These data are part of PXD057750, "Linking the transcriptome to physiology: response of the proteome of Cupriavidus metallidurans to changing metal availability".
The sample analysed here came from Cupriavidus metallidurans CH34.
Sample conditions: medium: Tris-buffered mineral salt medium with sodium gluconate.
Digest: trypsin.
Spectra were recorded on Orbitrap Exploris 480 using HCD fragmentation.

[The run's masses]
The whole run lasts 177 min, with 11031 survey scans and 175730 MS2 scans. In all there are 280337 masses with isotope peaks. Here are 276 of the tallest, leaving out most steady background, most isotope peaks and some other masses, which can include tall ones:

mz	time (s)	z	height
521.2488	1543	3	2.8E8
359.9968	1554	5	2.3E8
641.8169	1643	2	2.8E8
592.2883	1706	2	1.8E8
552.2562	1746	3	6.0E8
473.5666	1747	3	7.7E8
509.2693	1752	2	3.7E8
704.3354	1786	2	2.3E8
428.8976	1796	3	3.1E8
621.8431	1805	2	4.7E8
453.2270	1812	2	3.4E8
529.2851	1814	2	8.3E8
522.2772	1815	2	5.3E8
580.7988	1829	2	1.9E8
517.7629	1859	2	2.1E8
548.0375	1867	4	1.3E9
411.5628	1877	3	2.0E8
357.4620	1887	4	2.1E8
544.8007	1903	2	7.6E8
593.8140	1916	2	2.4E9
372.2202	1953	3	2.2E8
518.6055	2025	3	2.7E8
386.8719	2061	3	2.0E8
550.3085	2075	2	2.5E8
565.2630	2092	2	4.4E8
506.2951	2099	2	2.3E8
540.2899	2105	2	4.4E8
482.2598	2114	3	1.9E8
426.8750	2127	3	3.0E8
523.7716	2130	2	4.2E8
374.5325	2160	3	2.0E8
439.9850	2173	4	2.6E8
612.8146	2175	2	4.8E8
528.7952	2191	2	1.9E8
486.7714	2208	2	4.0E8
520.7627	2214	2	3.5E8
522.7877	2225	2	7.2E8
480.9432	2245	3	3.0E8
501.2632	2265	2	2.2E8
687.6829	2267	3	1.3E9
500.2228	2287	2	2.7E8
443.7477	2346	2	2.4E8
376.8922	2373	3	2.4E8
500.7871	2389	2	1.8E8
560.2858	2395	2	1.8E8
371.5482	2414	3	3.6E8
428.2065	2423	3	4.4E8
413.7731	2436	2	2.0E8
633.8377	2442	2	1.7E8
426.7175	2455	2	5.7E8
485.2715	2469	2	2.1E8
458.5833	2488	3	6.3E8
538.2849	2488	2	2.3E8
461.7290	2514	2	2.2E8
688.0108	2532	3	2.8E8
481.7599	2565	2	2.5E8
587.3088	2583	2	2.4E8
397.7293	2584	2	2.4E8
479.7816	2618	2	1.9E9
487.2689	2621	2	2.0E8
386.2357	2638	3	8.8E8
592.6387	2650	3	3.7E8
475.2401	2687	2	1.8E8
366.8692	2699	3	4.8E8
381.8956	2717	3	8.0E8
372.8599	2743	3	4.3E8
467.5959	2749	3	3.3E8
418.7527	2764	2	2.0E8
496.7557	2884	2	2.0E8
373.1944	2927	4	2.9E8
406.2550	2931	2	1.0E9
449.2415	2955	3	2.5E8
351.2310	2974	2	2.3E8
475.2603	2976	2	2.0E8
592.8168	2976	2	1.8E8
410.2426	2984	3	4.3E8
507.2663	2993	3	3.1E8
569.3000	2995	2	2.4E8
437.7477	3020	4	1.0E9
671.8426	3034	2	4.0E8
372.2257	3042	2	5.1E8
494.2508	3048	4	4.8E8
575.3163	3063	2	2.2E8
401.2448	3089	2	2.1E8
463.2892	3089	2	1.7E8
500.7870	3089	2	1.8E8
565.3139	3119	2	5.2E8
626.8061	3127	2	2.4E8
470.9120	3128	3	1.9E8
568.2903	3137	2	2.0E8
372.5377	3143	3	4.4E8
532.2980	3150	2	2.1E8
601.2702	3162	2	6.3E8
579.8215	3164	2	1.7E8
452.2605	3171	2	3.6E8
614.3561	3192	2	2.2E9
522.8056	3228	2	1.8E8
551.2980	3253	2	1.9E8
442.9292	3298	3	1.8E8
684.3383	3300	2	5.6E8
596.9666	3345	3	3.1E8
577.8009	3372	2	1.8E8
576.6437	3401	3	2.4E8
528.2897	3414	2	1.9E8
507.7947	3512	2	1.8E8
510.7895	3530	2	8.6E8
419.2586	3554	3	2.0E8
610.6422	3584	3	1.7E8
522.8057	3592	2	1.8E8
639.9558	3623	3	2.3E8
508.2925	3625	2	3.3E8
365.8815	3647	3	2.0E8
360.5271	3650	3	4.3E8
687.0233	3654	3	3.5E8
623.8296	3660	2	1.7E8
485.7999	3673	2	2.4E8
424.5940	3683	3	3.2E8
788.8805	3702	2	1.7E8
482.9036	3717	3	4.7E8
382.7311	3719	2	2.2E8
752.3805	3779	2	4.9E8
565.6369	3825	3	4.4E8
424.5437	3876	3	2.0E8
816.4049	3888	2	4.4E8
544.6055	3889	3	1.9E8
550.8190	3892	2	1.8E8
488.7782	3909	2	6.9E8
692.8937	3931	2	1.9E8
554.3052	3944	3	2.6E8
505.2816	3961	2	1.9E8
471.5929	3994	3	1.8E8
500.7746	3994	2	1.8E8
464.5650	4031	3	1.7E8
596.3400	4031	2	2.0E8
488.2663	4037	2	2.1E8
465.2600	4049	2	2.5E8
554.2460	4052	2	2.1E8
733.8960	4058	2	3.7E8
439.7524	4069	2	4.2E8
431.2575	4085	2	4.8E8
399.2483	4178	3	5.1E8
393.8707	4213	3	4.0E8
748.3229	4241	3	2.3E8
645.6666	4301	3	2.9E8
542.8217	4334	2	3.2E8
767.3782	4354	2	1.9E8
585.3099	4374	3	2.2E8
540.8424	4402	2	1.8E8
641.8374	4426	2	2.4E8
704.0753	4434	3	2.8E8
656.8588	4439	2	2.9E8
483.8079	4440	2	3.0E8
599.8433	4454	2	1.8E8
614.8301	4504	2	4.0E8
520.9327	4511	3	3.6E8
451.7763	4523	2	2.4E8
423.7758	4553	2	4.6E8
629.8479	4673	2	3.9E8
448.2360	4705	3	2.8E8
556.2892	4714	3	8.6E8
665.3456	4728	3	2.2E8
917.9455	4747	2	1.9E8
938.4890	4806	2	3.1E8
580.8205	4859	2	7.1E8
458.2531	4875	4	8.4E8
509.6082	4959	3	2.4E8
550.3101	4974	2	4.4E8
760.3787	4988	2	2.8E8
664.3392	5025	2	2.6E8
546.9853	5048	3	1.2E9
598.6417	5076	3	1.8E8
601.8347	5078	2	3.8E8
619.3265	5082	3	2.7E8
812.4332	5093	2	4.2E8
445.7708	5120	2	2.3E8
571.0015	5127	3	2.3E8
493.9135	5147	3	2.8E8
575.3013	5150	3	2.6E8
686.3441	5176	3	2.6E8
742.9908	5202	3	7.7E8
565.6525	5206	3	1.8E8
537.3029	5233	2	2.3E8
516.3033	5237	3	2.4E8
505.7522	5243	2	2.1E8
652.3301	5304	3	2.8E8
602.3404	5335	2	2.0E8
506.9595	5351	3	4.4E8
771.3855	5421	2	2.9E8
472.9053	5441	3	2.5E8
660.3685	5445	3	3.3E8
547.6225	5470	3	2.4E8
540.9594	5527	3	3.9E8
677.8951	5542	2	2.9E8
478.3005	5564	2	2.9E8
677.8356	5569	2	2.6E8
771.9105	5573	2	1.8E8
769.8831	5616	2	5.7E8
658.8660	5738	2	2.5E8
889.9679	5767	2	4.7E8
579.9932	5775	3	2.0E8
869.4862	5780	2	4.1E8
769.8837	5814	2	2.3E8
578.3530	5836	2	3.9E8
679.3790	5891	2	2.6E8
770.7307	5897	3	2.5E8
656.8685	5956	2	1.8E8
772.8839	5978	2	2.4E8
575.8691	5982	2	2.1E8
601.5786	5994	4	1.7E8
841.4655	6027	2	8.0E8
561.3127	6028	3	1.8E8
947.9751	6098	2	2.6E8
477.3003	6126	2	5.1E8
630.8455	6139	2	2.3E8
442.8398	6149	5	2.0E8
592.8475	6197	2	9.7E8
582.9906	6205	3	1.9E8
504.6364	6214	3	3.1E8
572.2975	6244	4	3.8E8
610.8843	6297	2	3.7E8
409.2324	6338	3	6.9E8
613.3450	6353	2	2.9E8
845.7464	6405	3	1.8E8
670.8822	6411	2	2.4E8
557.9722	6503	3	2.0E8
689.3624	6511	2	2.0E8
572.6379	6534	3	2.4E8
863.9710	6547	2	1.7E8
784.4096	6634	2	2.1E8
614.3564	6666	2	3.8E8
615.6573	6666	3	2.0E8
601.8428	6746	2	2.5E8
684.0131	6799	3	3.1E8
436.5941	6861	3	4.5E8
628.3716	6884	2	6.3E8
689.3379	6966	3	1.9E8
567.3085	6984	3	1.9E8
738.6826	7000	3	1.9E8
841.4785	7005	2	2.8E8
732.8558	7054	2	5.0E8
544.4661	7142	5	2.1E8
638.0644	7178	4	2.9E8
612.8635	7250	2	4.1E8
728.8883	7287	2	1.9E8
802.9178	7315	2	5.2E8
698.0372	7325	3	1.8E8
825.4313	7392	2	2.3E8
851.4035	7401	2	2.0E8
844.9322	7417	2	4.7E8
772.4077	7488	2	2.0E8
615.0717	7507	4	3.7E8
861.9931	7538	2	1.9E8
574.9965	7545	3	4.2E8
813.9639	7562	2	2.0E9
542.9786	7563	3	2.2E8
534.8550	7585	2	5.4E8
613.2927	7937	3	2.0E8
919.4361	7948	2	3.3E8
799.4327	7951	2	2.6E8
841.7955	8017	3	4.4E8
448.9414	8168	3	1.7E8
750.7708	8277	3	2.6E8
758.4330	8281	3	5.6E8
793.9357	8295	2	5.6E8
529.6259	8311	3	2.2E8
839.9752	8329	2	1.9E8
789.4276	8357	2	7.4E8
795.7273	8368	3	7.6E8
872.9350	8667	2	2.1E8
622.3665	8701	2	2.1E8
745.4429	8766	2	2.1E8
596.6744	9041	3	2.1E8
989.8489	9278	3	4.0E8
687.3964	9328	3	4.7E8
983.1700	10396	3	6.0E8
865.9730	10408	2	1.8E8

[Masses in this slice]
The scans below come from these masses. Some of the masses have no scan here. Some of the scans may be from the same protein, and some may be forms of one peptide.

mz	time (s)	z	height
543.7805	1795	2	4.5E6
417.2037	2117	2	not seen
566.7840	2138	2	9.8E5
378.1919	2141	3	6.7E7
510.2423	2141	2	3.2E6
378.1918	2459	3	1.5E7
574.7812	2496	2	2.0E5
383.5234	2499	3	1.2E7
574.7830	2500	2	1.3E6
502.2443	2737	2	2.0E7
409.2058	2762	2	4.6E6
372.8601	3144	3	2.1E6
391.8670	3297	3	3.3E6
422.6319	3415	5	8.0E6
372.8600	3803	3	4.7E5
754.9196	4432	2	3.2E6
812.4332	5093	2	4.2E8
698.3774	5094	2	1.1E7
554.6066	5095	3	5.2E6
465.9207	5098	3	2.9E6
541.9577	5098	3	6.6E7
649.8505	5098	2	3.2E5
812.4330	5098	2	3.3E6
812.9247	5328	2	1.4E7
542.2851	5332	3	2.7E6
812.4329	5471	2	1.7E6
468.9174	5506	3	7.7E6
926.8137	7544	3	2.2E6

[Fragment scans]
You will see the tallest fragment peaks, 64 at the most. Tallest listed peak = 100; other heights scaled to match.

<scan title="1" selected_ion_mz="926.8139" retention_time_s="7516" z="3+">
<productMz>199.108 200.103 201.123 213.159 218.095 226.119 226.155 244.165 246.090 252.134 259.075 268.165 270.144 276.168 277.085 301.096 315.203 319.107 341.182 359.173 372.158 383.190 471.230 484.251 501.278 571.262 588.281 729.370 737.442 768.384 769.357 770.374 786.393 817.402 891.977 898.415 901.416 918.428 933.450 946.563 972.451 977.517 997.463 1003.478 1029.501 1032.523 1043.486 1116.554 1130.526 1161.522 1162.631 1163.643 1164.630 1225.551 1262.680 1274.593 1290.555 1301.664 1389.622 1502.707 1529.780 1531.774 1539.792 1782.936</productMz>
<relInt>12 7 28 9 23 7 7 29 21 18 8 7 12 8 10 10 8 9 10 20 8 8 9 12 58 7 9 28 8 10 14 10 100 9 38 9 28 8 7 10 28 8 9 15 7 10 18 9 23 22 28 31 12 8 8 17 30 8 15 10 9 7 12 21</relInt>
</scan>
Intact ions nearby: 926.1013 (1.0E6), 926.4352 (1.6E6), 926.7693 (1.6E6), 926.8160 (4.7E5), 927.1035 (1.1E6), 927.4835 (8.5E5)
Top hit: DIPTAAEQGLPGVEVK[+57.0215]IWHAMYAPK 0.40
Ion assignments: {"201.12": "a2", "226.16": "y2-H2O", "244.17": "y2", "315.20": "y3", "817.40": "y7", "891.98": "y15^2", "1003.48": "y8", "1032.52": "y18-NH3^2", "1116.55": "y9", "1301.66": "y10", "1529.78": "y12", "1782.94": "y15"}

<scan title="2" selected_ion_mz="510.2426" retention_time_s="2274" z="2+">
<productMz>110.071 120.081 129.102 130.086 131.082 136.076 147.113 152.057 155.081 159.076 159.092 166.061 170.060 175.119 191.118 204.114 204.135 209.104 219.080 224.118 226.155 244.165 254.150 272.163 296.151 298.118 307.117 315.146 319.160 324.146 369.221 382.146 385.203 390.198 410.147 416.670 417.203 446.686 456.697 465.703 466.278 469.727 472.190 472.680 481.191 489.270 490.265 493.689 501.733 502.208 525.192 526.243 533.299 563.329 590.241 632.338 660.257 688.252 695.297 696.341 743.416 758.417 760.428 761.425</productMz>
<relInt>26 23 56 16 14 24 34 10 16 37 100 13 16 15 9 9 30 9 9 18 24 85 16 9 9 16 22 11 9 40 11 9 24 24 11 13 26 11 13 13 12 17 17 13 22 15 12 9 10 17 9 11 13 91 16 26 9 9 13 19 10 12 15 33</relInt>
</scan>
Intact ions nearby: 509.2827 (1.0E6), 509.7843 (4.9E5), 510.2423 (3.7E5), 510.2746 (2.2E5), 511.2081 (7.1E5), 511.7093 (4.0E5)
Top hit: WHAM[+15.9949]YAPK 0.98
Ion assignments: {"110.07": "imm. H", "129.10": "y1-H2O", "130.09": "y1-NH3", "136.08": "imm. Y", "147.11": "y1", "159.09": "imm. W", "226.16": "y2-H2O", "244.17": "y2", "296.15": "a2", "324.15": "b2", "382.15": "internal AM[+15.9949]Y", "385.20": "y7-CH4SO^2", "417.20": "y7^2", "501.73": "parent-NH3^2", "632.34": "y6-CH4SO", "696.34": "y6"}

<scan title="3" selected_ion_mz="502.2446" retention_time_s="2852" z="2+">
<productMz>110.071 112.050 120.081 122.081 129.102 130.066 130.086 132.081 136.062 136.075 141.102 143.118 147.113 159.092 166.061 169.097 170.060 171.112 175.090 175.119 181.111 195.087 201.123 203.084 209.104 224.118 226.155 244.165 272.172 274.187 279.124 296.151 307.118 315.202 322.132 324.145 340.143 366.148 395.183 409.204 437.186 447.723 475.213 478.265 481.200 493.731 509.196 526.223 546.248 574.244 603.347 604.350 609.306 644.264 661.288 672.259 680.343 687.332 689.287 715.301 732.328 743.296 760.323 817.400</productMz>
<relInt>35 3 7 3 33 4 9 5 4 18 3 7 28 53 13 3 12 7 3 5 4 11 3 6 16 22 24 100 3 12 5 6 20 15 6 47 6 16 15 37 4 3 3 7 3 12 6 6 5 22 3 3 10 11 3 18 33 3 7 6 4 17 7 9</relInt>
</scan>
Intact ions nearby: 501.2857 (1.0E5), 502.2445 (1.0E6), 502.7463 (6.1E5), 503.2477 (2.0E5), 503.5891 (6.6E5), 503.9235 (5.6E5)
Against scan 2, this peptide measures about 16.00 Da lighter. Recurring here: that scan's b2, y1 and y2. Moved by the same mass, divided by the ion's charge: scan 2's y6 to 680.34, y7^2 to 409.20.
Top hit: WHAMYAPK 0.99
Ion assignments: {"110.07": "imm. H", "129.10": "y1-H2O", "130.09": "y1-NH3", "136.08": "imm. Y", "141.10": "internal AP-CO", "147.11": "y1", "159.09": "imm. W", "169.10": "internal AP", "175.09": "internal AM-CO", "203.08": "internal AM", "209.10": "internal HA", "226.16": "y2-H2O", "244.17": "y2", "296.15": "a2", "315.20": "y3", "324.15": "b2", "340.14": "internal HAM", "366.15": "internal AMY", "395.18": "b3", "409.20": "y7^2", "437.19": "internal AMYA", "478.27": "y4", "493.73": "parent-NH3^2", "526.22": "b4", "609.31": "y5", "661.29": "a5", "680.34": "y6", "689.29": "b5", "732.33": "a6", "760.32": "b6", "817.40": "y7"}

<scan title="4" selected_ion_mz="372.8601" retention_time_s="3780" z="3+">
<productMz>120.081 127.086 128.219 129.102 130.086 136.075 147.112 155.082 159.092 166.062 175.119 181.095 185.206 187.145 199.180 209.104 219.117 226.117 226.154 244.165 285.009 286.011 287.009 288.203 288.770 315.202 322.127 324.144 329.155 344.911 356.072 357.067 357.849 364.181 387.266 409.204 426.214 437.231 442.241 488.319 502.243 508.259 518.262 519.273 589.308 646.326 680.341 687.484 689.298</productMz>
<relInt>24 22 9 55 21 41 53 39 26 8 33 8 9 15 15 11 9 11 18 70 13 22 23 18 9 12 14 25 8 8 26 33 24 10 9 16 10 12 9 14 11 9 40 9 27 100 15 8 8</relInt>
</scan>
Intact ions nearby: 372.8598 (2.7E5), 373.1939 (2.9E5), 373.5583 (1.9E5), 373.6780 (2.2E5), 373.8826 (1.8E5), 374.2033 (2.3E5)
Relative to scan 3, this peptide measures about 113.08 Da heavier. Shared peaks include scan 3's y1, y2, y3, y6 and y7^2. Moved by the same mass: that scan's b2 to 437.23 (b3 here), b3 to 508.26 (b4 here).
Top hit: IWHAMYAPK 0.99
Ion assignments: {"129.10": "y1-H2O", "130.09": "y1-NH3", "136.08": "imm. Y", "147.11": "y1", "159.09": "imm. W", "219.12": "b3^2", "226.15": "y2-H2O", "244.17": "y2", "315.20": "y3", "409.20": "y7^2", "437.23": "b3", "502.24": "y8^2", "508.26": "b4", "680.34": "y6"}

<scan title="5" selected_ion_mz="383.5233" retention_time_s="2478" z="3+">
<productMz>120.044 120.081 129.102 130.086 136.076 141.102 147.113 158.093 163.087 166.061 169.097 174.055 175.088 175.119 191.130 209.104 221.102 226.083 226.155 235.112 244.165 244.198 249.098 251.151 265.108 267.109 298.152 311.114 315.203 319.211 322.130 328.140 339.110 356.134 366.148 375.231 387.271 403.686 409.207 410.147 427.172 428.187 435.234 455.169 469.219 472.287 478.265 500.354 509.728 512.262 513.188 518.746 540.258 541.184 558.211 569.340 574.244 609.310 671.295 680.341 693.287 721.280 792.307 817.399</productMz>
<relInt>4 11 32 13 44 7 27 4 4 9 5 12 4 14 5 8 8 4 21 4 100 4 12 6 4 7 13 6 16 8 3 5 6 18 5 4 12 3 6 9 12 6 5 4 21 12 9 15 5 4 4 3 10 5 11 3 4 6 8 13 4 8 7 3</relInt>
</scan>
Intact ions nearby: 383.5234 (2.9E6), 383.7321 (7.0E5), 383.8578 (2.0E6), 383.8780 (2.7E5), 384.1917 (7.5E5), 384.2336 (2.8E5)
Compared with scan 4, the neutral mass is about 31.99 Da heavier. Shared peaks include that scan's y1, y2, y3, y6 and y7^2. Moved by the same mass, divided by the ion's charge: that scan's b3 to 469.22, b3^2 to 235.11, b4 to 540.26.
Top hit: IW[+31.9898]HAMYAPK 0.90
Ion assignments: {"129.10": "y1-H2O", "130.09": "y1-NH3", "136.08": "imm. Y", "141.10": "internal AP-CO", "147.11": "y1", "169.10": "internal AP", "209.10": "internal HA", "226.16": "y2-H2O", "235.11": "b3^2", "244.17": "y2", "315.20": "y3", "328.14": "internal W[+31.9898]H-CO", "356.13": "internal W[+31.9898]H", "366.15": "internal AMY", "409.21": "y7^2", "427.17": "internal W[+31.9898]HA", "469.22": "b3", "478.27": "y4", "509.73": "y8-NH3^2", "512.26": "a4", "540.26": "b4", "558.21": "internal W[+31.9898]HAM", "609.31": "y5", "671.30": "b5", "680.34": "y6", "817.40": "y7"}

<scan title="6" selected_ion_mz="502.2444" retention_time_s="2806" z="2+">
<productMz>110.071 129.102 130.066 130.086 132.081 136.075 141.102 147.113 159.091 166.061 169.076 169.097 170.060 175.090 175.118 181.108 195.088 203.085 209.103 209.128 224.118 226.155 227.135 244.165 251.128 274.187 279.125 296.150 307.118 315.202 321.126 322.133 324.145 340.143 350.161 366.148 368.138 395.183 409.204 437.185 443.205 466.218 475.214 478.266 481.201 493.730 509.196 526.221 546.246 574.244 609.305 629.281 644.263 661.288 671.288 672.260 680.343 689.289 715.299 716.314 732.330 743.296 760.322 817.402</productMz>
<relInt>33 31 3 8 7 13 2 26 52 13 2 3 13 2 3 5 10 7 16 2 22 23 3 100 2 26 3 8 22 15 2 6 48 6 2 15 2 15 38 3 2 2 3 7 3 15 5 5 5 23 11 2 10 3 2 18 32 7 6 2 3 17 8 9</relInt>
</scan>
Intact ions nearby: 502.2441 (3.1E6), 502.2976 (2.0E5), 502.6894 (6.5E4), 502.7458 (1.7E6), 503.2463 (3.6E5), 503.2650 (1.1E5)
The same precursor as scan 3. Recurring here: that scan's y1, y2, y3, y4, y5, y6, y7 and y7^2.
Top hit: WHAMYAPK 0.99
Ion assignments: {"110.07": "imm. H", "129.10": "y1-H2O", "130.09": "y1-NH3", "136.08": "imm. Y", "141.10": "internal AP-CO", "147.11": "y1", "159.09": "imm. W", "169.10": "internal AP", "175.09": "internal AM-CO", "181.11": "internal HA-CO", "203.09": "internal AM", "209.10": "internal HA", "226.16": "y2-H2O", "244.17": "y2", "296.15": "a2", "315.20": "y3", "324.15": "b2", "340.14": "internal HAM", "366.15": "internal AMY", "395.18": "b3", "409.20": "y7^2", "437.19": "internal AMYA", "478.27": "y4", "493.73": "parent-NH3^2", "526.22": "b4", "609.31": "y5", "661.29": "a5", "680.34": "y6", "689.29": "b5", "732.33": "a6", "760.32": "b6", "817.40": "y7"}

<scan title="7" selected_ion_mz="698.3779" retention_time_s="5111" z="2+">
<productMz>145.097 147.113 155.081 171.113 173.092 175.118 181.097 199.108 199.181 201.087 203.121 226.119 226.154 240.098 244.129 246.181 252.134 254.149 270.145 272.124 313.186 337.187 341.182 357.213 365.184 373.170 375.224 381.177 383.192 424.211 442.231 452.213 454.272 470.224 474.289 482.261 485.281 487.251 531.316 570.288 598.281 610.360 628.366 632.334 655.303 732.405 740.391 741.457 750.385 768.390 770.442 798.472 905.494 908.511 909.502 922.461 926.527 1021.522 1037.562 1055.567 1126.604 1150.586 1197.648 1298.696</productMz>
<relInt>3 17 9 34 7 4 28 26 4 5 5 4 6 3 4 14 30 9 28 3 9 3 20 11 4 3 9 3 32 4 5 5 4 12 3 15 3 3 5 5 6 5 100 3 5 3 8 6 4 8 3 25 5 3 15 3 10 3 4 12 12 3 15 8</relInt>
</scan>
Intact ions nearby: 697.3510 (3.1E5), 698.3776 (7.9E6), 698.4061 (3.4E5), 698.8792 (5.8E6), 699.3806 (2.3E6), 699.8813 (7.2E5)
Top hit: PTAAEQGLPGVEVK 0.99
Ion assignments: {"145.10": "internal TA-CO", "147.11": "y1", "155.08": "internal PG", "171.11": "a2", "173.09": "internal TA", "181.10": "b2-H2O", "199.11": "b2", "201.09": "internal AE", "226.12": "internal TAA-H2O", "244.13": "internal TAA", "246.18": "y2", "252.13": "b3-H2O", "254.15": "internal PGV", "270.15": "b3", "272.12": "internal AAE", "313.19": "a4", "341.18": "b4", "357.21": "y3-H2O", "373.17": "internal TAAE", "375.22": "y3", "383.19": "internal PGVE", "442.23": "a5", "452.21": "b5-H2O", "470.22": "b5", "474.29": "y4", "482.26": "internal PGVEV", "531.32": "y5", "570.29": "a6", "598.28": "b6", "610.36": "y6-H2O", "628.37": "y6", "655.30": "b7", "740.39": "a8", "741.46": "y7", "750.39": "b8-H2O", "768.39": "b8", "798.47": "y8", "908.51": "y9-H2O", "909.50": "y9-NH3", "922.46": "b10", "926.53": "y9", "1021.52": "b11", "1037.56": "y10-H2O", "1055.57": "y10", "1126.60": "y11", "1197.65": "y12", "1298.70": "y13"}

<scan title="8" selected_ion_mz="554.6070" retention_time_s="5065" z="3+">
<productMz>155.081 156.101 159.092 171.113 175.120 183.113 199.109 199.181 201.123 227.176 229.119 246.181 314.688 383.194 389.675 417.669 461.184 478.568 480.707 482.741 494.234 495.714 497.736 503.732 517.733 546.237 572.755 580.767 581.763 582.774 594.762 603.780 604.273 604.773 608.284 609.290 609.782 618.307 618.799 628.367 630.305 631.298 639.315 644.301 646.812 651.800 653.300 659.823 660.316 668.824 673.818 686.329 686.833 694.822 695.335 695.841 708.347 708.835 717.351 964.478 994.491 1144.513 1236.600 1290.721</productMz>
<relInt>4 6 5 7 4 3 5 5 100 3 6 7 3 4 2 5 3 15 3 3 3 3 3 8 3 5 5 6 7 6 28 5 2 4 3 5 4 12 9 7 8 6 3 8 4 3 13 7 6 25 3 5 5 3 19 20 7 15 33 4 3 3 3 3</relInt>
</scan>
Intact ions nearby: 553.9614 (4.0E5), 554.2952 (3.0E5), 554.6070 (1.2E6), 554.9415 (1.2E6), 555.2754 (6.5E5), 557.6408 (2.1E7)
Top hit: unidentified

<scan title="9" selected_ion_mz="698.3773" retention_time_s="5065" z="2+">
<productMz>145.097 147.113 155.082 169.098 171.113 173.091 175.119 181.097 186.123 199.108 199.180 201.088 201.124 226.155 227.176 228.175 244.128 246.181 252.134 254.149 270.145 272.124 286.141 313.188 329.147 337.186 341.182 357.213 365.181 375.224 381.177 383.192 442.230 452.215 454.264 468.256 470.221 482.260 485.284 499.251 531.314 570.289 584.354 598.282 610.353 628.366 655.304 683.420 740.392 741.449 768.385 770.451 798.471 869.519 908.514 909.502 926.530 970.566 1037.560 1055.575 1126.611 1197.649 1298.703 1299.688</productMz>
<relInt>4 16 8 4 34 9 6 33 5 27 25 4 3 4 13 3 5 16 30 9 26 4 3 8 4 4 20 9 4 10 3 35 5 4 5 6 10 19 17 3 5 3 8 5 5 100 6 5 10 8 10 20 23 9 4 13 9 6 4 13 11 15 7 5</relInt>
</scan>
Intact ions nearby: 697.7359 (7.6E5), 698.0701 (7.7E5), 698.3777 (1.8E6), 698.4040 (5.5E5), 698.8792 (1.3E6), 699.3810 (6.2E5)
Same precursor as scan 7. Shared peaks include that scan's y6, y7, y8, y9, y10, y11, y12 and y13.
Top hit: PTAAEQGLPGVEVK 0.99
Ion assignments: {"145.10": "internal TA-CO", "147.11": "y1", "155.08": "internal PG", "171.11": "a2", "173.09": "internal TA", "181.10": "b2-H2O", "199.11": "b2", "201.09": "internal AE", "244.13": "internal TAA", "246.18": "y2", "252.13": "b3-H2O", "254.15": "internal PGV", "270.15": "b3", "272.12": "internal AAE", "286.14": "internal GVE", "313.19": "a4", "329.15": "internal AEQ", "341.18": "b4", "357.21": "y3-H2O", "375.22": "y3", "383.19": "internal PGVE", "442.23": "a5", "452.22": "b5-H2O", "470.22": "b5", "482.26": "internal PGVEV", "531.31": "y5", "570.29": "a6", "598.28": "b6", "610.35": "y6-H2O", "628.37": "y6", "655.30": "b7", "740.39": "a8", "741.45": "y7", "768.39": "b8", "798.47": "y8", "908.51": "y9-H2O", "909.50": "y9-NH3", "926.53": "y9", "1037.56": "y10-H2O", "1055.58": "y10", "1126.61": "y11", "1197.65": "y12", "1298.70": "y13"}

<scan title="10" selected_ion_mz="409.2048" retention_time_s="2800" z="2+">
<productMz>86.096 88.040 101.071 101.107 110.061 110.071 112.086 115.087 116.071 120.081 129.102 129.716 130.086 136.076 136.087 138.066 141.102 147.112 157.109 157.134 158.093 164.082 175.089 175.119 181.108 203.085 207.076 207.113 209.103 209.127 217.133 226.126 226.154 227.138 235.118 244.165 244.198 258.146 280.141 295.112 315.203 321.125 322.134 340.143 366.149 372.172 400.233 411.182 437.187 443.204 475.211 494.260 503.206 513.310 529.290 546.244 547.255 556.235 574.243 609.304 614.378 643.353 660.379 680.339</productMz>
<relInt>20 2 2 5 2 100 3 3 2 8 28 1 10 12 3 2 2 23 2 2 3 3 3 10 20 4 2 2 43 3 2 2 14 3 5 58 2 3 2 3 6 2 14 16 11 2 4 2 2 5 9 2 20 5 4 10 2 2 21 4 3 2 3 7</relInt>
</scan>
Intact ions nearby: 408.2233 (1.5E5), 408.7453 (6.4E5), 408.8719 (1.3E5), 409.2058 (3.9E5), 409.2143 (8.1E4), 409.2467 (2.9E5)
Relative to scan 6, the neutral mass is about 186.08 Da lighter. Recurring here: scan 6's y1, y2, y3, y5 and y6. Moved by the same mass: scan 6's b3 to 209.10 (b2 here), b4 to 340.14 (b3 here), b5 to 503.21 (b4 here), b6 to 574.24 (b5 here).
Top hit: HAMYAPK 0.99
Ion assignments: {"101.11": "imm. K", "110.07": "imm. H", "129.10": "y1-H2O", "130.09": "y1-NH3", "136.08": "imm. Y", "147.11": "y1", "175.09": "internal AM-CO", "181.11": "a2", "203.09": "internal AM", "209.10": "b2", "226.15": "y2-H2O", "227.14": "y2-NH3", "244.17": "y2", "295.11": "internal MY", "315.20": "y3", "322.13": "b3-H2O", "340.14": "b3", "366.15": "internal AMY", "437.19": "internal AMYA", "475.21": "a4", "503.21": "b4", "556.24": "b5-H2O", "574.24": "b5", "609.30": "y5", "680.34": "y6"}

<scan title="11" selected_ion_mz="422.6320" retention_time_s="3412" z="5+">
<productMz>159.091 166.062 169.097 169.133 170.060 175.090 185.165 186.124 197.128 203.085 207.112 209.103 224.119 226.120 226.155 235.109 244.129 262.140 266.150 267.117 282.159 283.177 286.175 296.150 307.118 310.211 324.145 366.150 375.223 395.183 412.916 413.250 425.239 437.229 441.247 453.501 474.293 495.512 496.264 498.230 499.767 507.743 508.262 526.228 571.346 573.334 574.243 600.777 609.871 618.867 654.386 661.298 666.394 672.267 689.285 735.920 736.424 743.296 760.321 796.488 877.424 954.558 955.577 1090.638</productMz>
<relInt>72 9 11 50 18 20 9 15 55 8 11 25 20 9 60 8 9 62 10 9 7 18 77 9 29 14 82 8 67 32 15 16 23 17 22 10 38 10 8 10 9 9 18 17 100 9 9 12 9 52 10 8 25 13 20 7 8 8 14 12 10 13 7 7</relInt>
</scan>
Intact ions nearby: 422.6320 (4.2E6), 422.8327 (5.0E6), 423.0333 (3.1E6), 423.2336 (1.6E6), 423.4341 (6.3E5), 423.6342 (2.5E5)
Top hit: IWHAMYAPK[+57.0215]GTPKPVIDK 0.70
Ion assignments: {"159.09": "imm. W", "169.10": "internal AP", "169.13": "internal PV-CO", "175.09": "internal AM-CO", "197.13": "internal PV", "203.09": "internal AM", "207.11": "internal YA-CO", "209.10": "internal HA", "226.16": "internal PK", "235.11": "internal YA", "244.13": "y2-H2O", "262.14": "y2", "282.16": "b2-H2O", "283.18": "internal PK[+57.0215]", "286.18": "y5^2", "296.15": "internal WH-CO", "310.21": "internal PVI", "324.15": "internal WH", "366.15": "internal AMY", "375.22": "y3", "395.18": "internal WHA", "412.92": "y11^3", "413.25": "y11^3 isotope", "425.24": "internal PVID", "437.23": "b3", "441.25": "internal PK[+57.0215]GT", "474.29": "y4", "508.26": "b4", "571.35": "y5", "609.87": "y11-H2O^2", "618.87": "y11^2", "654.39": "y12^2", "666.39": "internal PK[+57.0215]GTPK", "735.92": "y13^2", "736.42": "y13^2 isotope", "796.49": "y7", "954.56": "y9"}

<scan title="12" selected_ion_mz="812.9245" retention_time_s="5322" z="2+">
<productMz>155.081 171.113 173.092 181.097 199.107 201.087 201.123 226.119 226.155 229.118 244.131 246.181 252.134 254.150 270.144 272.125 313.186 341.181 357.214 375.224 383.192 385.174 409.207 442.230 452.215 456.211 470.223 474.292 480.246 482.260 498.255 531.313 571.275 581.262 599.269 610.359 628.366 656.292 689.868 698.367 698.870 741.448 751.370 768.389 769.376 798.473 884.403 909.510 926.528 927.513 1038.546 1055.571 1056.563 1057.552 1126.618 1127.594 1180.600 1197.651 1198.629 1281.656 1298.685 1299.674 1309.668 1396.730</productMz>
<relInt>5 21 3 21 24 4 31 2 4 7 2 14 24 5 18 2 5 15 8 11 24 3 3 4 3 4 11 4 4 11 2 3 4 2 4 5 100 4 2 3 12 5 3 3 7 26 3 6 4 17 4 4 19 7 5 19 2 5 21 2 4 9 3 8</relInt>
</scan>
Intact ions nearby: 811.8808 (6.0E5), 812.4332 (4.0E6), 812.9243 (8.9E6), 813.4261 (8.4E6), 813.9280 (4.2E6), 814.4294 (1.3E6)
Relative to scan 7, the neutral mass is about 229.09 Da heavier. Shared peaks include scan 7's y2, y3, y4, y5, y6, y7 and y8. Shifted by that mass: scan 7's b7 to 884.40 (b9 here).
Top hit: DIPTAAEQ[+0.9840]GLPGVEVK 0.98
Ion assignments: {"155.08": "internal PG", "171.11": "internal GL", "173.09": "internal TA", "181.10": "internal PT-H2O", "199.11": "internal PT", "201.09": "internal AE", "201.12": "a2", "226.12": "internal TAA-H2O", "229.12": "b2", "244.13": "internal TAA", "246.18": "y2", "252.13": "internal PTA-H2O", "254.15": "internal PGV", "270.14": "internal PTA", "272.13": "internal AAE", "341.18": "internal PTAA", "357.21": "y3-H2O", "375.22": "y3", "383.19": "internal PGVE", "409.21": "b4-H2O", "470.22": "internal PTAAE", "474.29": "y4", "480.25": "b5-H2O", "482.26": "internal PGVEV", "498.26": "b5", "531.31": "y5", "599.27": "internal PTAAEQ[+0.9840]", "610.36": "y6-H2O", "628.37": "y6", "689.87": "y14-H2O^2", "698.87": "y14^2", "741.45": "y7", "798.47": "y8", "884.40": "b9", "909.51": "y9-H2O", "927.51": "y9", "1038.55": "y10-H2O", "1056.56": "y10", "1127.59": "y11", "1198.63": "y12", "1281.66": "y13-H2O", "1299.67": "y13", "1396.73": "y14"}

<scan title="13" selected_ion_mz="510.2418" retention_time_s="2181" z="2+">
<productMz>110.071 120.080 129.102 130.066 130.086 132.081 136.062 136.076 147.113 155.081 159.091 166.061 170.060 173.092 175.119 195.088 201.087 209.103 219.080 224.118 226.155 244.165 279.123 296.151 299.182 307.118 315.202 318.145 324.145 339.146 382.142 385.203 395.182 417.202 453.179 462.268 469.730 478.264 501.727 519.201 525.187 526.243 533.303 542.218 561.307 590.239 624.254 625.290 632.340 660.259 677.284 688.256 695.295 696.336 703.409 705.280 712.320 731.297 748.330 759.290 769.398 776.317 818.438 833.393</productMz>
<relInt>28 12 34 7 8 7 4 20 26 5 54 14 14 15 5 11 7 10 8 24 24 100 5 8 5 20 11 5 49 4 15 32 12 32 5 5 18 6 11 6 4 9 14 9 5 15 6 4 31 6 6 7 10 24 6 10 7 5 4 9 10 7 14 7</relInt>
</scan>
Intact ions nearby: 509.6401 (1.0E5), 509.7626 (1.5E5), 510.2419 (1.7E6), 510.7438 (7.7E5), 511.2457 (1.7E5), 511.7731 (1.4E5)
Same precursor as scan 2, but 2 min earlier. Shared peaks include scan 2's b2, y1, y2, y6 and y7^2.
Top hit: WHAM[+15.9949]YAPK 0.99
Ion assignments: {"110.07": "imm. H", "129.10": "y1-H2O", "130.09": "y1-NH3", "136.08": "imm. Y", "147.11": "y1", "159.09": "imm. W", "209.10": "internal HA", "219.08": "internal AM[+15.9949]", "226.16": "y2-H2O", "244.17": "y2", "296.15": "a2", "315.20": "y3", "324.15": "b2", "382.14": "internal AM[+15.9949]Y", "385.20": "y7-CH4SO^2", "395.18": "b3", "417.20": "y7^2", "453.18": "internal AM[+15.9949]YA", "478.26": "y4", "501.73": "parent-NH3^2", "519.20": "internal HAM[+15.9949]Y", "542.22": "b4", "632.34": "y6-CH4SO", "677.28": "a5", "696.34": "y6", "705.28": "b5", "712.32": "b6-CH4SO", "769.40": "y7-CH4SO", "776.32": "b6", "833.39": "y7"}

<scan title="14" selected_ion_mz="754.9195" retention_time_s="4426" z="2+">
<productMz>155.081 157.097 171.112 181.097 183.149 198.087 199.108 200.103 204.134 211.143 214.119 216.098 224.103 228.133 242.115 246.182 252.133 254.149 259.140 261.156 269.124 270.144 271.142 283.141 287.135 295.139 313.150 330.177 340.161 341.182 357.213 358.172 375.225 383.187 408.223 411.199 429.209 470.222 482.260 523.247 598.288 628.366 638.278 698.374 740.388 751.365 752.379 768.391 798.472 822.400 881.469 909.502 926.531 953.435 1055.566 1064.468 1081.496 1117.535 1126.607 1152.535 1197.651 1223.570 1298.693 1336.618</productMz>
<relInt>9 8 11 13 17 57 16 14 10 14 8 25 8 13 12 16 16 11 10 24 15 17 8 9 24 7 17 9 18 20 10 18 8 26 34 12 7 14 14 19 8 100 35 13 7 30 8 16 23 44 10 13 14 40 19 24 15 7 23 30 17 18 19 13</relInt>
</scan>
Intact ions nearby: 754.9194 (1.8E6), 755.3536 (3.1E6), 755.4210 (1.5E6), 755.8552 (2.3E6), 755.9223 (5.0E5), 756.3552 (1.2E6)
Compared with scan 7, the neutral mass is about 113.08 Da heavier. Recurring here: scan 7's y3, y6, y8, y9, y10, y11, y12 and y13. Moved by the same mass: that scan's b7 to 768.39 (b8 here), b8 to 881.47 (b9 here).
Top hit: IPTAAEQGLPGVEVK 0.99
Ion assignments: {"183.15": "a2", "211.14": "b2", "246.18": "y2", "252.13": "internal PTA-H2O", "254.15": "internal PGV", "270.14": "internal PTA", "341.18": "internal PTAA", "357.21": "y3-H2O", "375.23": "y3", "470.22": "internal PTAAE", "482.26": "internal PGVEV", "628.37": "y6", "698.37": "y14^2", "751.37": "b8-NH3", "768.39": "b8", "798.47": "y8", "881.47": "b9", "909.50": "y9-NH3", "926.53": "y9", "1055.57": "y10", "1126.61": "y11", "1197.65": "y12", "1298.69": "y13"}

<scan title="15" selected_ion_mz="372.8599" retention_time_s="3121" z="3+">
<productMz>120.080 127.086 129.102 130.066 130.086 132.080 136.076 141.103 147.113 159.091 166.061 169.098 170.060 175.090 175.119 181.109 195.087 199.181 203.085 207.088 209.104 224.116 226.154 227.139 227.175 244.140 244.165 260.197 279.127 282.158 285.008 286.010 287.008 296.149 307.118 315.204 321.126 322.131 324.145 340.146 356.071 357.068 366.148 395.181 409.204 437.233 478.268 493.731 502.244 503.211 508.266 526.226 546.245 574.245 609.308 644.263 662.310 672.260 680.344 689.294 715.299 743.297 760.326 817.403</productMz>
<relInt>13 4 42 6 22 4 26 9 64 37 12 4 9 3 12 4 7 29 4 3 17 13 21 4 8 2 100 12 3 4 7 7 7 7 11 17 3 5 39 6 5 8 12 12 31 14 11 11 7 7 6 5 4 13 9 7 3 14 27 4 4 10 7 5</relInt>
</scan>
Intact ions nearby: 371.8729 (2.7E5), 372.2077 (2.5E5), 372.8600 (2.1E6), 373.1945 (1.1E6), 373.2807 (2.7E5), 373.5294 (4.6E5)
Same precursor as scan 4, but 11 min earlier. Recurring here: that scan's b3, b4, y1, y2, y3, y6, y7^2 and y8^2.
Top hit: IWHAMYAPK 0.99
Ion assignments: {"129.10": "y1-H2O", "130.09": "y1-NH3", "136.08": "imm. Y", "141.10": "internal AP-CO", "147.11": "y1", "159.09": "imm. W", "169.10": "internal AP", "175.09": "internal AM-CO", "181.11": "internal HA-CO", "203.09": "internal AM", "209.10": "internal HA", "226.15": "y2-H2O", "227.14": "y2-NH3", "244.17": "y2", "282.16": "b2-H2O", "296.15": "internal WH-CO", "315.20": "y3", "324.15": "internal WH", "340.15": "internal HAM", "366.15": "internal AMY", "395.18": "internal WHA", "409.20": "y7^2", "437.23": "b3", "478.27": "y4", "493.73": "y8-NH3^2", "502.24": "y8^2", "503.21": "internal HAMY", "508.27": "b4", "526.23": "internal WHAM", "609.31": "y5", "680.34": "y6", "817.40": "y7"}

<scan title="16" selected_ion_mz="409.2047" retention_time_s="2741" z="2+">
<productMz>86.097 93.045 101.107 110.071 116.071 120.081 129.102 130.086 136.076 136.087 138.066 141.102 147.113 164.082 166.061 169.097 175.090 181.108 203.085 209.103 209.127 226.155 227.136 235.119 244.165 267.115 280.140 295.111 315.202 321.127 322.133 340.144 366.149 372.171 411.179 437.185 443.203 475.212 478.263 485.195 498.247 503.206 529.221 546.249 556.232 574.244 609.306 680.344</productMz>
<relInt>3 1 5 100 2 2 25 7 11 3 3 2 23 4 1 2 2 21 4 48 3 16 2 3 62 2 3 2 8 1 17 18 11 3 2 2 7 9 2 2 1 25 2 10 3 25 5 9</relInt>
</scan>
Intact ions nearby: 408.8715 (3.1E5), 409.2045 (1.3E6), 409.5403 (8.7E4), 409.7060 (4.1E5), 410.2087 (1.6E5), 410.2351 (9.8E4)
The same precursor as scan 10. Shared peaks include that scan's b3, b4, b5, y1, y2, y3, y5 and y6.
Top hit: HAMYAPK 0.99
Ion assignments: {"101.11": "imm. K", "110.07": "imm. H", "129.10": "y1-H2O", "130.09": "y1-NH3", "136.08": "imm. Y", "141.10": "internal AP-CO", "147.11": "y1", "169.10": "internal AP", "175.09": "internal AM-CO", "181.11": "a2", "203.09": "internal AM", "209.10": "b2", "226.16": "y2-H2O", "227.14": "y2-NH3", "244.17": "y2", "267.12": "internal MY-CO", "295.11": "internal MY", "315.20": "y3", "322.13": "b3-H2O", "340.14": "b3", "366.15": "internal AMY", "437.19": "internal AMYA", "475.21": "a4", "478.26": "y4", "485.20": "b4-H2O", "503.21": "b4", "546.25": "a5", "556.23": "b5-H2O", "574.24": "b5", "609.31": "y5", "680.34": "y6"}

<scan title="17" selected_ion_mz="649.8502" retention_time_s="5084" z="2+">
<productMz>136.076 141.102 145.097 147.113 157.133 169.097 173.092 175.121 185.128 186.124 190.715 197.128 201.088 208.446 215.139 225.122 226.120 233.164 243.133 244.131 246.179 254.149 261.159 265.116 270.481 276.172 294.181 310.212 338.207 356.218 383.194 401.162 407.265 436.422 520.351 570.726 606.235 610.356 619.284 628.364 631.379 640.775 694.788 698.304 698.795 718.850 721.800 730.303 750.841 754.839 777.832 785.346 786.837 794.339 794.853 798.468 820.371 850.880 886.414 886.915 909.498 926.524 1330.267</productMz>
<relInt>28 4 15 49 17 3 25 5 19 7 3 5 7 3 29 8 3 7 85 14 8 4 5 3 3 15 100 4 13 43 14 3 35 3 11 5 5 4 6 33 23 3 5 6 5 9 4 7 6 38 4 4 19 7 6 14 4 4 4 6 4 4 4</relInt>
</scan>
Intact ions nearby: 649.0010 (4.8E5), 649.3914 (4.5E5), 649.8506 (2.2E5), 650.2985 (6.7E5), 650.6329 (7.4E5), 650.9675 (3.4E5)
Relative to scan 9, the neutral mass is about 97.05 Da lighter. Recurring here: that scan's y1, y2, y6, y8 and y9. Moved by the same mass: scan 9's b3 to 173.09 (b2 here), b4 to 244.13 (b3 here).
Top hit: TAAEQGLPGVEVK 0.99
Ion assignments: {"145.10": "a2", "147.11": "y1", "173.09": "b2", "226.12": "b3-H2O", "244.13": "b3", "246.18": "y2", "254.15": "internal PGV", "610.36": "y6-H2O", "628.36": "y6", "798.47": "y8", "909.50": "y9-NH3", "926.52": "y9"}

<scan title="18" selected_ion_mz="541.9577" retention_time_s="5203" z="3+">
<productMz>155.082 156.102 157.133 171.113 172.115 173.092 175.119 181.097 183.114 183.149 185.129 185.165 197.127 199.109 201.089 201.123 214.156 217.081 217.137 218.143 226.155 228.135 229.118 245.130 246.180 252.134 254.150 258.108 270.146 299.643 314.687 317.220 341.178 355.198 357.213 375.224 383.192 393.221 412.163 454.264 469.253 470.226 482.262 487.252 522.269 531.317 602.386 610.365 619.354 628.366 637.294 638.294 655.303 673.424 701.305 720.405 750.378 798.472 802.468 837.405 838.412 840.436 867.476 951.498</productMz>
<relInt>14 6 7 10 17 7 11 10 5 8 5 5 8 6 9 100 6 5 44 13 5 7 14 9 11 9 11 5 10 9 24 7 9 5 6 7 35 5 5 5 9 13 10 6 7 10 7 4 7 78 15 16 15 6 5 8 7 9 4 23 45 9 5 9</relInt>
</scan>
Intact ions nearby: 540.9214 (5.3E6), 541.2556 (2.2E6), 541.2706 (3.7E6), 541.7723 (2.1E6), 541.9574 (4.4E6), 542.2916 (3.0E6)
Relative to scan 12, the neutral mass is about 0.98 Da lighter. The peaks in common include scan 12's b2, y2, y3, y5, y6 and y8.
Top hit: DIPTAAEQGLPGVEVK 0.90
Ion assignments: {"201.12": "a2", "229.12": "b2", "246.18": "y2", "252.13": "internal PTA-H2O", "254.15": "internal PGV", "270.15": "internal PTA", "314.69": "y6^2", "357.21": "y3-H2O", "375.22": "y3", "383.19": "internal PGVE", "470.23": "internal PTAAE", "482.26": "internal PGVEV", "531.32": "y5", "628.37": "y6", "798.47": "y8"}
Probable second peptide in the scan: MLSIDEAFR (2+), giving y1 175.12, b2 245.13, y3 393.22, y4 522.27, y5 637.29, y6 750.38, y7 837.41

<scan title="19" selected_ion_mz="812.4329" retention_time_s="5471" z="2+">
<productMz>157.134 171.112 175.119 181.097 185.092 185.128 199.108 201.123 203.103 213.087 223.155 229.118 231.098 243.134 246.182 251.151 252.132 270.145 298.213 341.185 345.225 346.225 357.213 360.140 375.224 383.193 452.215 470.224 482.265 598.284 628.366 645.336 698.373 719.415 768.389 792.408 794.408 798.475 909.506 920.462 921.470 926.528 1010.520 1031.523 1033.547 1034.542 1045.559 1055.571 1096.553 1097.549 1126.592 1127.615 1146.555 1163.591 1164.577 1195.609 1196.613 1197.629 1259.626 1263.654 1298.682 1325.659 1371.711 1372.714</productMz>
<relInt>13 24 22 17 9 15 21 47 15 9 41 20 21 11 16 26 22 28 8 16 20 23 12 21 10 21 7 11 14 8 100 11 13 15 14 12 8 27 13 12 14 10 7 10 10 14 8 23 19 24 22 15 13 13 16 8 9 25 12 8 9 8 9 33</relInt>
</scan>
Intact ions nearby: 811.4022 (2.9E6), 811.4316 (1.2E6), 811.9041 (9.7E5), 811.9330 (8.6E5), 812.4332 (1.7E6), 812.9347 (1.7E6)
Same neutral mass as scan 18, at another charge, but 4 min later. Shared peaks include that scan's b2, y2, y3, y6 and y8.
Top hit: DIPTAAEQGLPGVEVK 0.99
Ion assignments: {"201.12": "a2", "229.12": "b2", "246.18": "y2", "252.13": "internal PTA-H2O", "270.15": "internal PTA", "357.21": "y3-H2O", "375.22": "y3", "383.19": "internal PGVE", "470.22": "internal PTAAE", "598.28": "internal PTAAEQ", "628.37": "y6", "698.37": "y14^2", "798.48": "y8", "909.51": "y9-NH3", "926.53": "y9", "1055.57": "y10", "1126.59": "y11", "1197.63": "y12", "1298.68": "y13"}

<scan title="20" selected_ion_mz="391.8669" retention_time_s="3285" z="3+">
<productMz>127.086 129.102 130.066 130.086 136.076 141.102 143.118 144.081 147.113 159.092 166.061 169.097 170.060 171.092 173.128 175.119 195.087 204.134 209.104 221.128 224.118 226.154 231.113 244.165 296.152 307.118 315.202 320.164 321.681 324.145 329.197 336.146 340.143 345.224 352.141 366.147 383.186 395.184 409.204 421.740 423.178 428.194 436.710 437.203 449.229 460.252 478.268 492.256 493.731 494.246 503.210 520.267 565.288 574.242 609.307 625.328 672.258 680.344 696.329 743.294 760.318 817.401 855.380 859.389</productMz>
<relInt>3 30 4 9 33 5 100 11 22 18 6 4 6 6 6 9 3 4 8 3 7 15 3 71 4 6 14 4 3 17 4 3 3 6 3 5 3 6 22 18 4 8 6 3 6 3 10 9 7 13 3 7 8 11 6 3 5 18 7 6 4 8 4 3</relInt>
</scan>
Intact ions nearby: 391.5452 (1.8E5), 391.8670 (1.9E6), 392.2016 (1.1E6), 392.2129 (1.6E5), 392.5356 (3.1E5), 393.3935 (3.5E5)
Compared with scan 4, this peptide measures about 57.02 Da heavier. The peaks in common include that scan's y1, y2, y3, y6 and y7^2. Shifted by that mass: that scan's b3 to 494.25, b4 to 565.29.
Top hit: [+57.0215]-IWHAMYAPK 0.70
Ion assignments: {"129.10": "y1-H2O", "130.09": "y1-NH3", "136.08": "imm. Y", "141.10": "internal AP-CO", "143.12": "a1", "147.11": "y1", "159.09": "imm. W", "169.10": "internal AP", "209.10": "internal HA", "226.15": "y2-H2O", "244.17": "y2", "296.15": "internal WH-CO", "315.20": "y3", "324.15": "internal WH", "329.20": "a2", "340.14": "internal HAM", "366.15": "internal AMY", "395.18": "internal WHA", "409.20": "y7^2", "460.25": "y4-H2O", "478.27": "y4", "493.73": "y8-NH3^2", "494.25": "b3", "503.21": "internal HAMY", "565.29": "b4", "609.31": "y5", "680.34": "y6", "696.33": "b5", "817.40": "y7", "859.39": "b6"}

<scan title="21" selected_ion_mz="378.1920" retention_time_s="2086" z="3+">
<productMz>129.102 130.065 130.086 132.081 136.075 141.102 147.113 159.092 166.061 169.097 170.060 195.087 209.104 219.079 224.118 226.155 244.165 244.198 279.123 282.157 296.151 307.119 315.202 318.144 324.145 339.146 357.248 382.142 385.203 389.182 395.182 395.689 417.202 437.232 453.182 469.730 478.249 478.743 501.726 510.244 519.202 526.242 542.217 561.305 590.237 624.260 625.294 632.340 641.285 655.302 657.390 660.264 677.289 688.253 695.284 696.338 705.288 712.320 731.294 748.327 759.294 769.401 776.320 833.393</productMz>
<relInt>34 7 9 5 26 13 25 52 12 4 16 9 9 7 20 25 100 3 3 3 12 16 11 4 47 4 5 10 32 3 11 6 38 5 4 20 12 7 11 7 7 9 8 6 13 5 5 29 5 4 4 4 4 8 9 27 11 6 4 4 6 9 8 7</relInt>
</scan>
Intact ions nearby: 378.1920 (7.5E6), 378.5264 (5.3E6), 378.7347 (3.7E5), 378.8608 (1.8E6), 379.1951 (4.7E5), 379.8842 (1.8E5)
Compared with scan 4, the neutral mass is about 16.00 Da heavier. The peaks in common include scan 4's b3, y1, y2 and y3. Moved by the same mass, divided by the ion's charge: that scan's y6 to 696.34, y7^2 to 417.20, y8^2 to 510.24.
Top hit: IWHAM[+15.9949]YAPK 0.99
Ion assignments: {"129.10": "y1-H2O", "130.09": "y1-NH3", "136.08": "imm. Y", "147.11": "y1", "159.09": "imm. W", "226.16": "y2-H2O", "244.17": "y2", "282.16": "b2-H2O", "315.20": "y3", "382.14": "internal AM[+15.9949]Y", "385.20": "y7-CH4SO^2", "395.18": "internal WHA", "417.20": "y7^2", "437.23": "b3", "453.18": "internal AM[+15.9949]YA", "501.73": "y8-NH3^2", "510.24": "y8^2", "519.20": "internal HAM[+15.9949]Y", "542.22": "internal WHAM[+15.9949]", "561.31": "y5-CH4SO", "632.34": "y6-CH4SO", "655.30": "b5", "696.34": "y6", "769.40": "y7-CH4SO", "833.39": "y7"}

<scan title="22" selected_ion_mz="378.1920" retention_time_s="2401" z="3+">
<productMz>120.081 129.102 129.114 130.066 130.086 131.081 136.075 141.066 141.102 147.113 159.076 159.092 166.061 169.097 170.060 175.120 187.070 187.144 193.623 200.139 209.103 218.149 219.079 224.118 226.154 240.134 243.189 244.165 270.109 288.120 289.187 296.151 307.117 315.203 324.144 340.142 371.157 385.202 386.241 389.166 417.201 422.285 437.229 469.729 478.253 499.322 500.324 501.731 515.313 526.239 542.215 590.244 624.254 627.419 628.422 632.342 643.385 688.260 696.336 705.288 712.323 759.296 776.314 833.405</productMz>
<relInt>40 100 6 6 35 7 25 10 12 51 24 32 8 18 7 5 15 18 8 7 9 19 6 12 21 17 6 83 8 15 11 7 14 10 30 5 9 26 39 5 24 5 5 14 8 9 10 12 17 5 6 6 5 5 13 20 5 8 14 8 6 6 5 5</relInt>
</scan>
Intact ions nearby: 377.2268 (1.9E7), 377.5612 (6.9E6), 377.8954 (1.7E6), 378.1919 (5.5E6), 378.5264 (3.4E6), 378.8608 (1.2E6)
The same precursor as scan 21, but 5 min later. The peaks in common include that scan's b3, y1, y2, y3, y6, y7 and y7^2.
Top hit: IWHAM[+15.9949]YAPK 0.99
Ion assignments: {"129.10": "y1-H2O", "130.09": "y1-NH3", "136.08": "imm. Y", "147.11": "y1", "159.09": "imm. W", "226.15": "y2-H2O", "244.17": "y2", "315.20": "y3", "385.20": "y7-CH4SO^2", "417.20": "y7^2", "437.23": "b3", "501.73": "y8-NH3^2", "542.22": "internal WHAM[+15.9949]", "632.34": "y6-CH4SO", "696.34": "y6", "833.41": "y7"}
Probable second peptide in the scan: TGETIKIPAAK (3+), giving b2 159.08, y2 218.15, b3 288.12, y3 289.19, y4 386.24, b4 389.17, y5 499.32, y6 627.42

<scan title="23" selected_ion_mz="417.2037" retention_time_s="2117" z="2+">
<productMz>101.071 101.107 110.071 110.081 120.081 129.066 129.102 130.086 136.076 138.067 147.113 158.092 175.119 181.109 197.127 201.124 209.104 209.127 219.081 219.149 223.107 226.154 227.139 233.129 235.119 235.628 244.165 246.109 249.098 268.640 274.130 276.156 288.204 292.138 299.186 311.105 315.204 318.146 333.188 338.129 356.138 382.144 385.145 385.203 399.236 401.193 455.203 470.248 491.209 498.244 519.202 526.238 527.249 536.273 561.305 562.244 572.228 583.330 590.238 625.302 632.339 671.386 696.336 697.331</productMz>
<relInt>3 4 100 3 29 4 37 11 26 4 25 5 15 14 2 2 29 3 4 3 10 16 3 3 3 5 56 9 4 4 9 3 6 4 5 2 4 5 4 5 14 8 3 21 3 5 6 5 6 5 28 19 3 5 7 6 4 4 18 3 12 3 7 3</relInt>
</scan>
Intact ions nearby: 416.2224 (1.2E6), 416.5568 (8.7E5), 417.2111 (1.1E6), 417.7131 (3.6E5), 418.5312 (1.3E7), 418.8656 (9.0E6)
Compared with scan 10, the neutral mass is about 16.00 Da heavier. Recurring here: that scan's b2, y1, y2 and y3. Moved by the same mass: scan 10's b3 to 356.14, b4 to 519.20, b5 to 590.24, y5 to 625.30, y6 to 696.34.
Top hit: HAM[+15.9949]YAPK 0.99
Ion assignments: {"101.11": "imm. K", "110.07": "imm. H", "129.10": "y1-H2O", "130.09": "y1-NH3", "136.08": "imm. Y", "147.11": "y1", "181.11": "a2", "209.10": "b2", "219.08": "internal AM[+15.9949]", "226.15": "y2-H2O", "227.14": "y2-NH3", "244.17": "y2", "292.14": "b3-CH4SO", "311.11": "internal M[+15.9949]Y", "315.20": "y3", "338.13": "b3-H2O", "356.14": "b3", "382.14": "internal AM[+15.9949]Y", "385.20": "parent-CH4SO^2", "455.20": "b4-CH4SO", "491.21": "a4", "519.20": "b4", "526.24": "b5-CH4SO", "561.31": "y5-CH4SO", "562.24": "a5", "572.23": "b5-H2O", "590.24": "b5", "625.30": "y5", "632.34": "y6-CH4SO", "696.34": "y6"}

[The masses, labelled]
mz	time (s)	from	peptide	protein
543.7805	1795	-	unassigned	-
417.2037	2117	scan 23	HAM[+15.9949]YAPK	bug
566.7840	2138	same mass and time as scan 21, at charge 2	IWHAM[+15.9949]YAPK	bug
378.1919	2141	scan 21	IWHAM[+15.9949]YAPK	bug
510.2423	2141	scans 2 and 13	WHAM[+15.9949]YAPK	bug
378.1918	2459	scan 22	IWHAM[+15.9949]YAPK	bug
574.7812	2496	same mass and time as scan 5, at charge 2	IW[+31.9898]HAMYAPK	bug
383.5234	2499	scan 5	IW[+31.9898]HAMYAPK	bug
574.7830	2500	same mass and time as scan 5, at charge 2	IW[+31.9898]HAMYAPK	bug
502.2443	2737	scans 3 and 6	WHAMYAPK	bug
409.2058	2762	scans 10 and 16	HAMYAPK	bug
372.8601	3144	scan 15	IWHAMYAPK	bug
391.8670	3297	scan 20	[+57.0215]-IWHAMYAPK (uncertain)	bug, if the peptide is right
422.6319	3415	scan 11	IWHAMYAPK[+57.0215]GTPKPVIDK (uncertain)	bug, if the peptide is right
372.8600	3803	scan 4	IWHAMYAPK	bug
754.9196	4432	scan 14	IPTAAEQGLPGVEVK	bug
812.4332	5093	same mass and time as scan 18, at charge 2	DIPTAAEQGLPGVEVK	bug
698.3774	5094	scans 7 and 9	PTAAEQGLPGVEVK	bug
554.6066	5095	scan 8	unassigned	-
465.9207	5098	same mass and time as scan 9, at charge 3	PTAAEQGLPGVEVK	bug
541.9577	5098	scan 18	DIPTAAEQGLPGVEVK	bug
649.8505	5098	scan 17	TAAEQGLPGVEVK	bug
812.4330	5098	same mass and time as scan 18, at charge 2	DIPTAAEQGLPGVEVK	bug
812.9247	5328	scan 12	DIPTAAEQ[+0.9840]GLPGVEVK	bug
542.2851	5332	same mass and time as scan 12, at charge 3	DIPTAAEQ[+0.9840]GLPGVEVK	bug
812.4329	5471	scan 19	DIPTAAEQGLPGVEVK	bug
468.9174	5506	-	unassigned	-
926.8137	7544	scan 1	DIPTAAEQGLPGVEVK[+57.0215]IWHAMYAPK (only a guess)	bug, if the peptide is right

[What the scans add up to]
- Scans 2, 3, 4, 5, 6, 7, 9, 10, 12, 13, 14, 15, 16, 17, 18, 19, 21, 22 and 23: 7 peptides of Extra-cytoplasmic Solute Receptor (bug, Q1LS60). These scans cover residues 236-260 of its 328 residues. Scans 1, 11 and 20 may belong here too.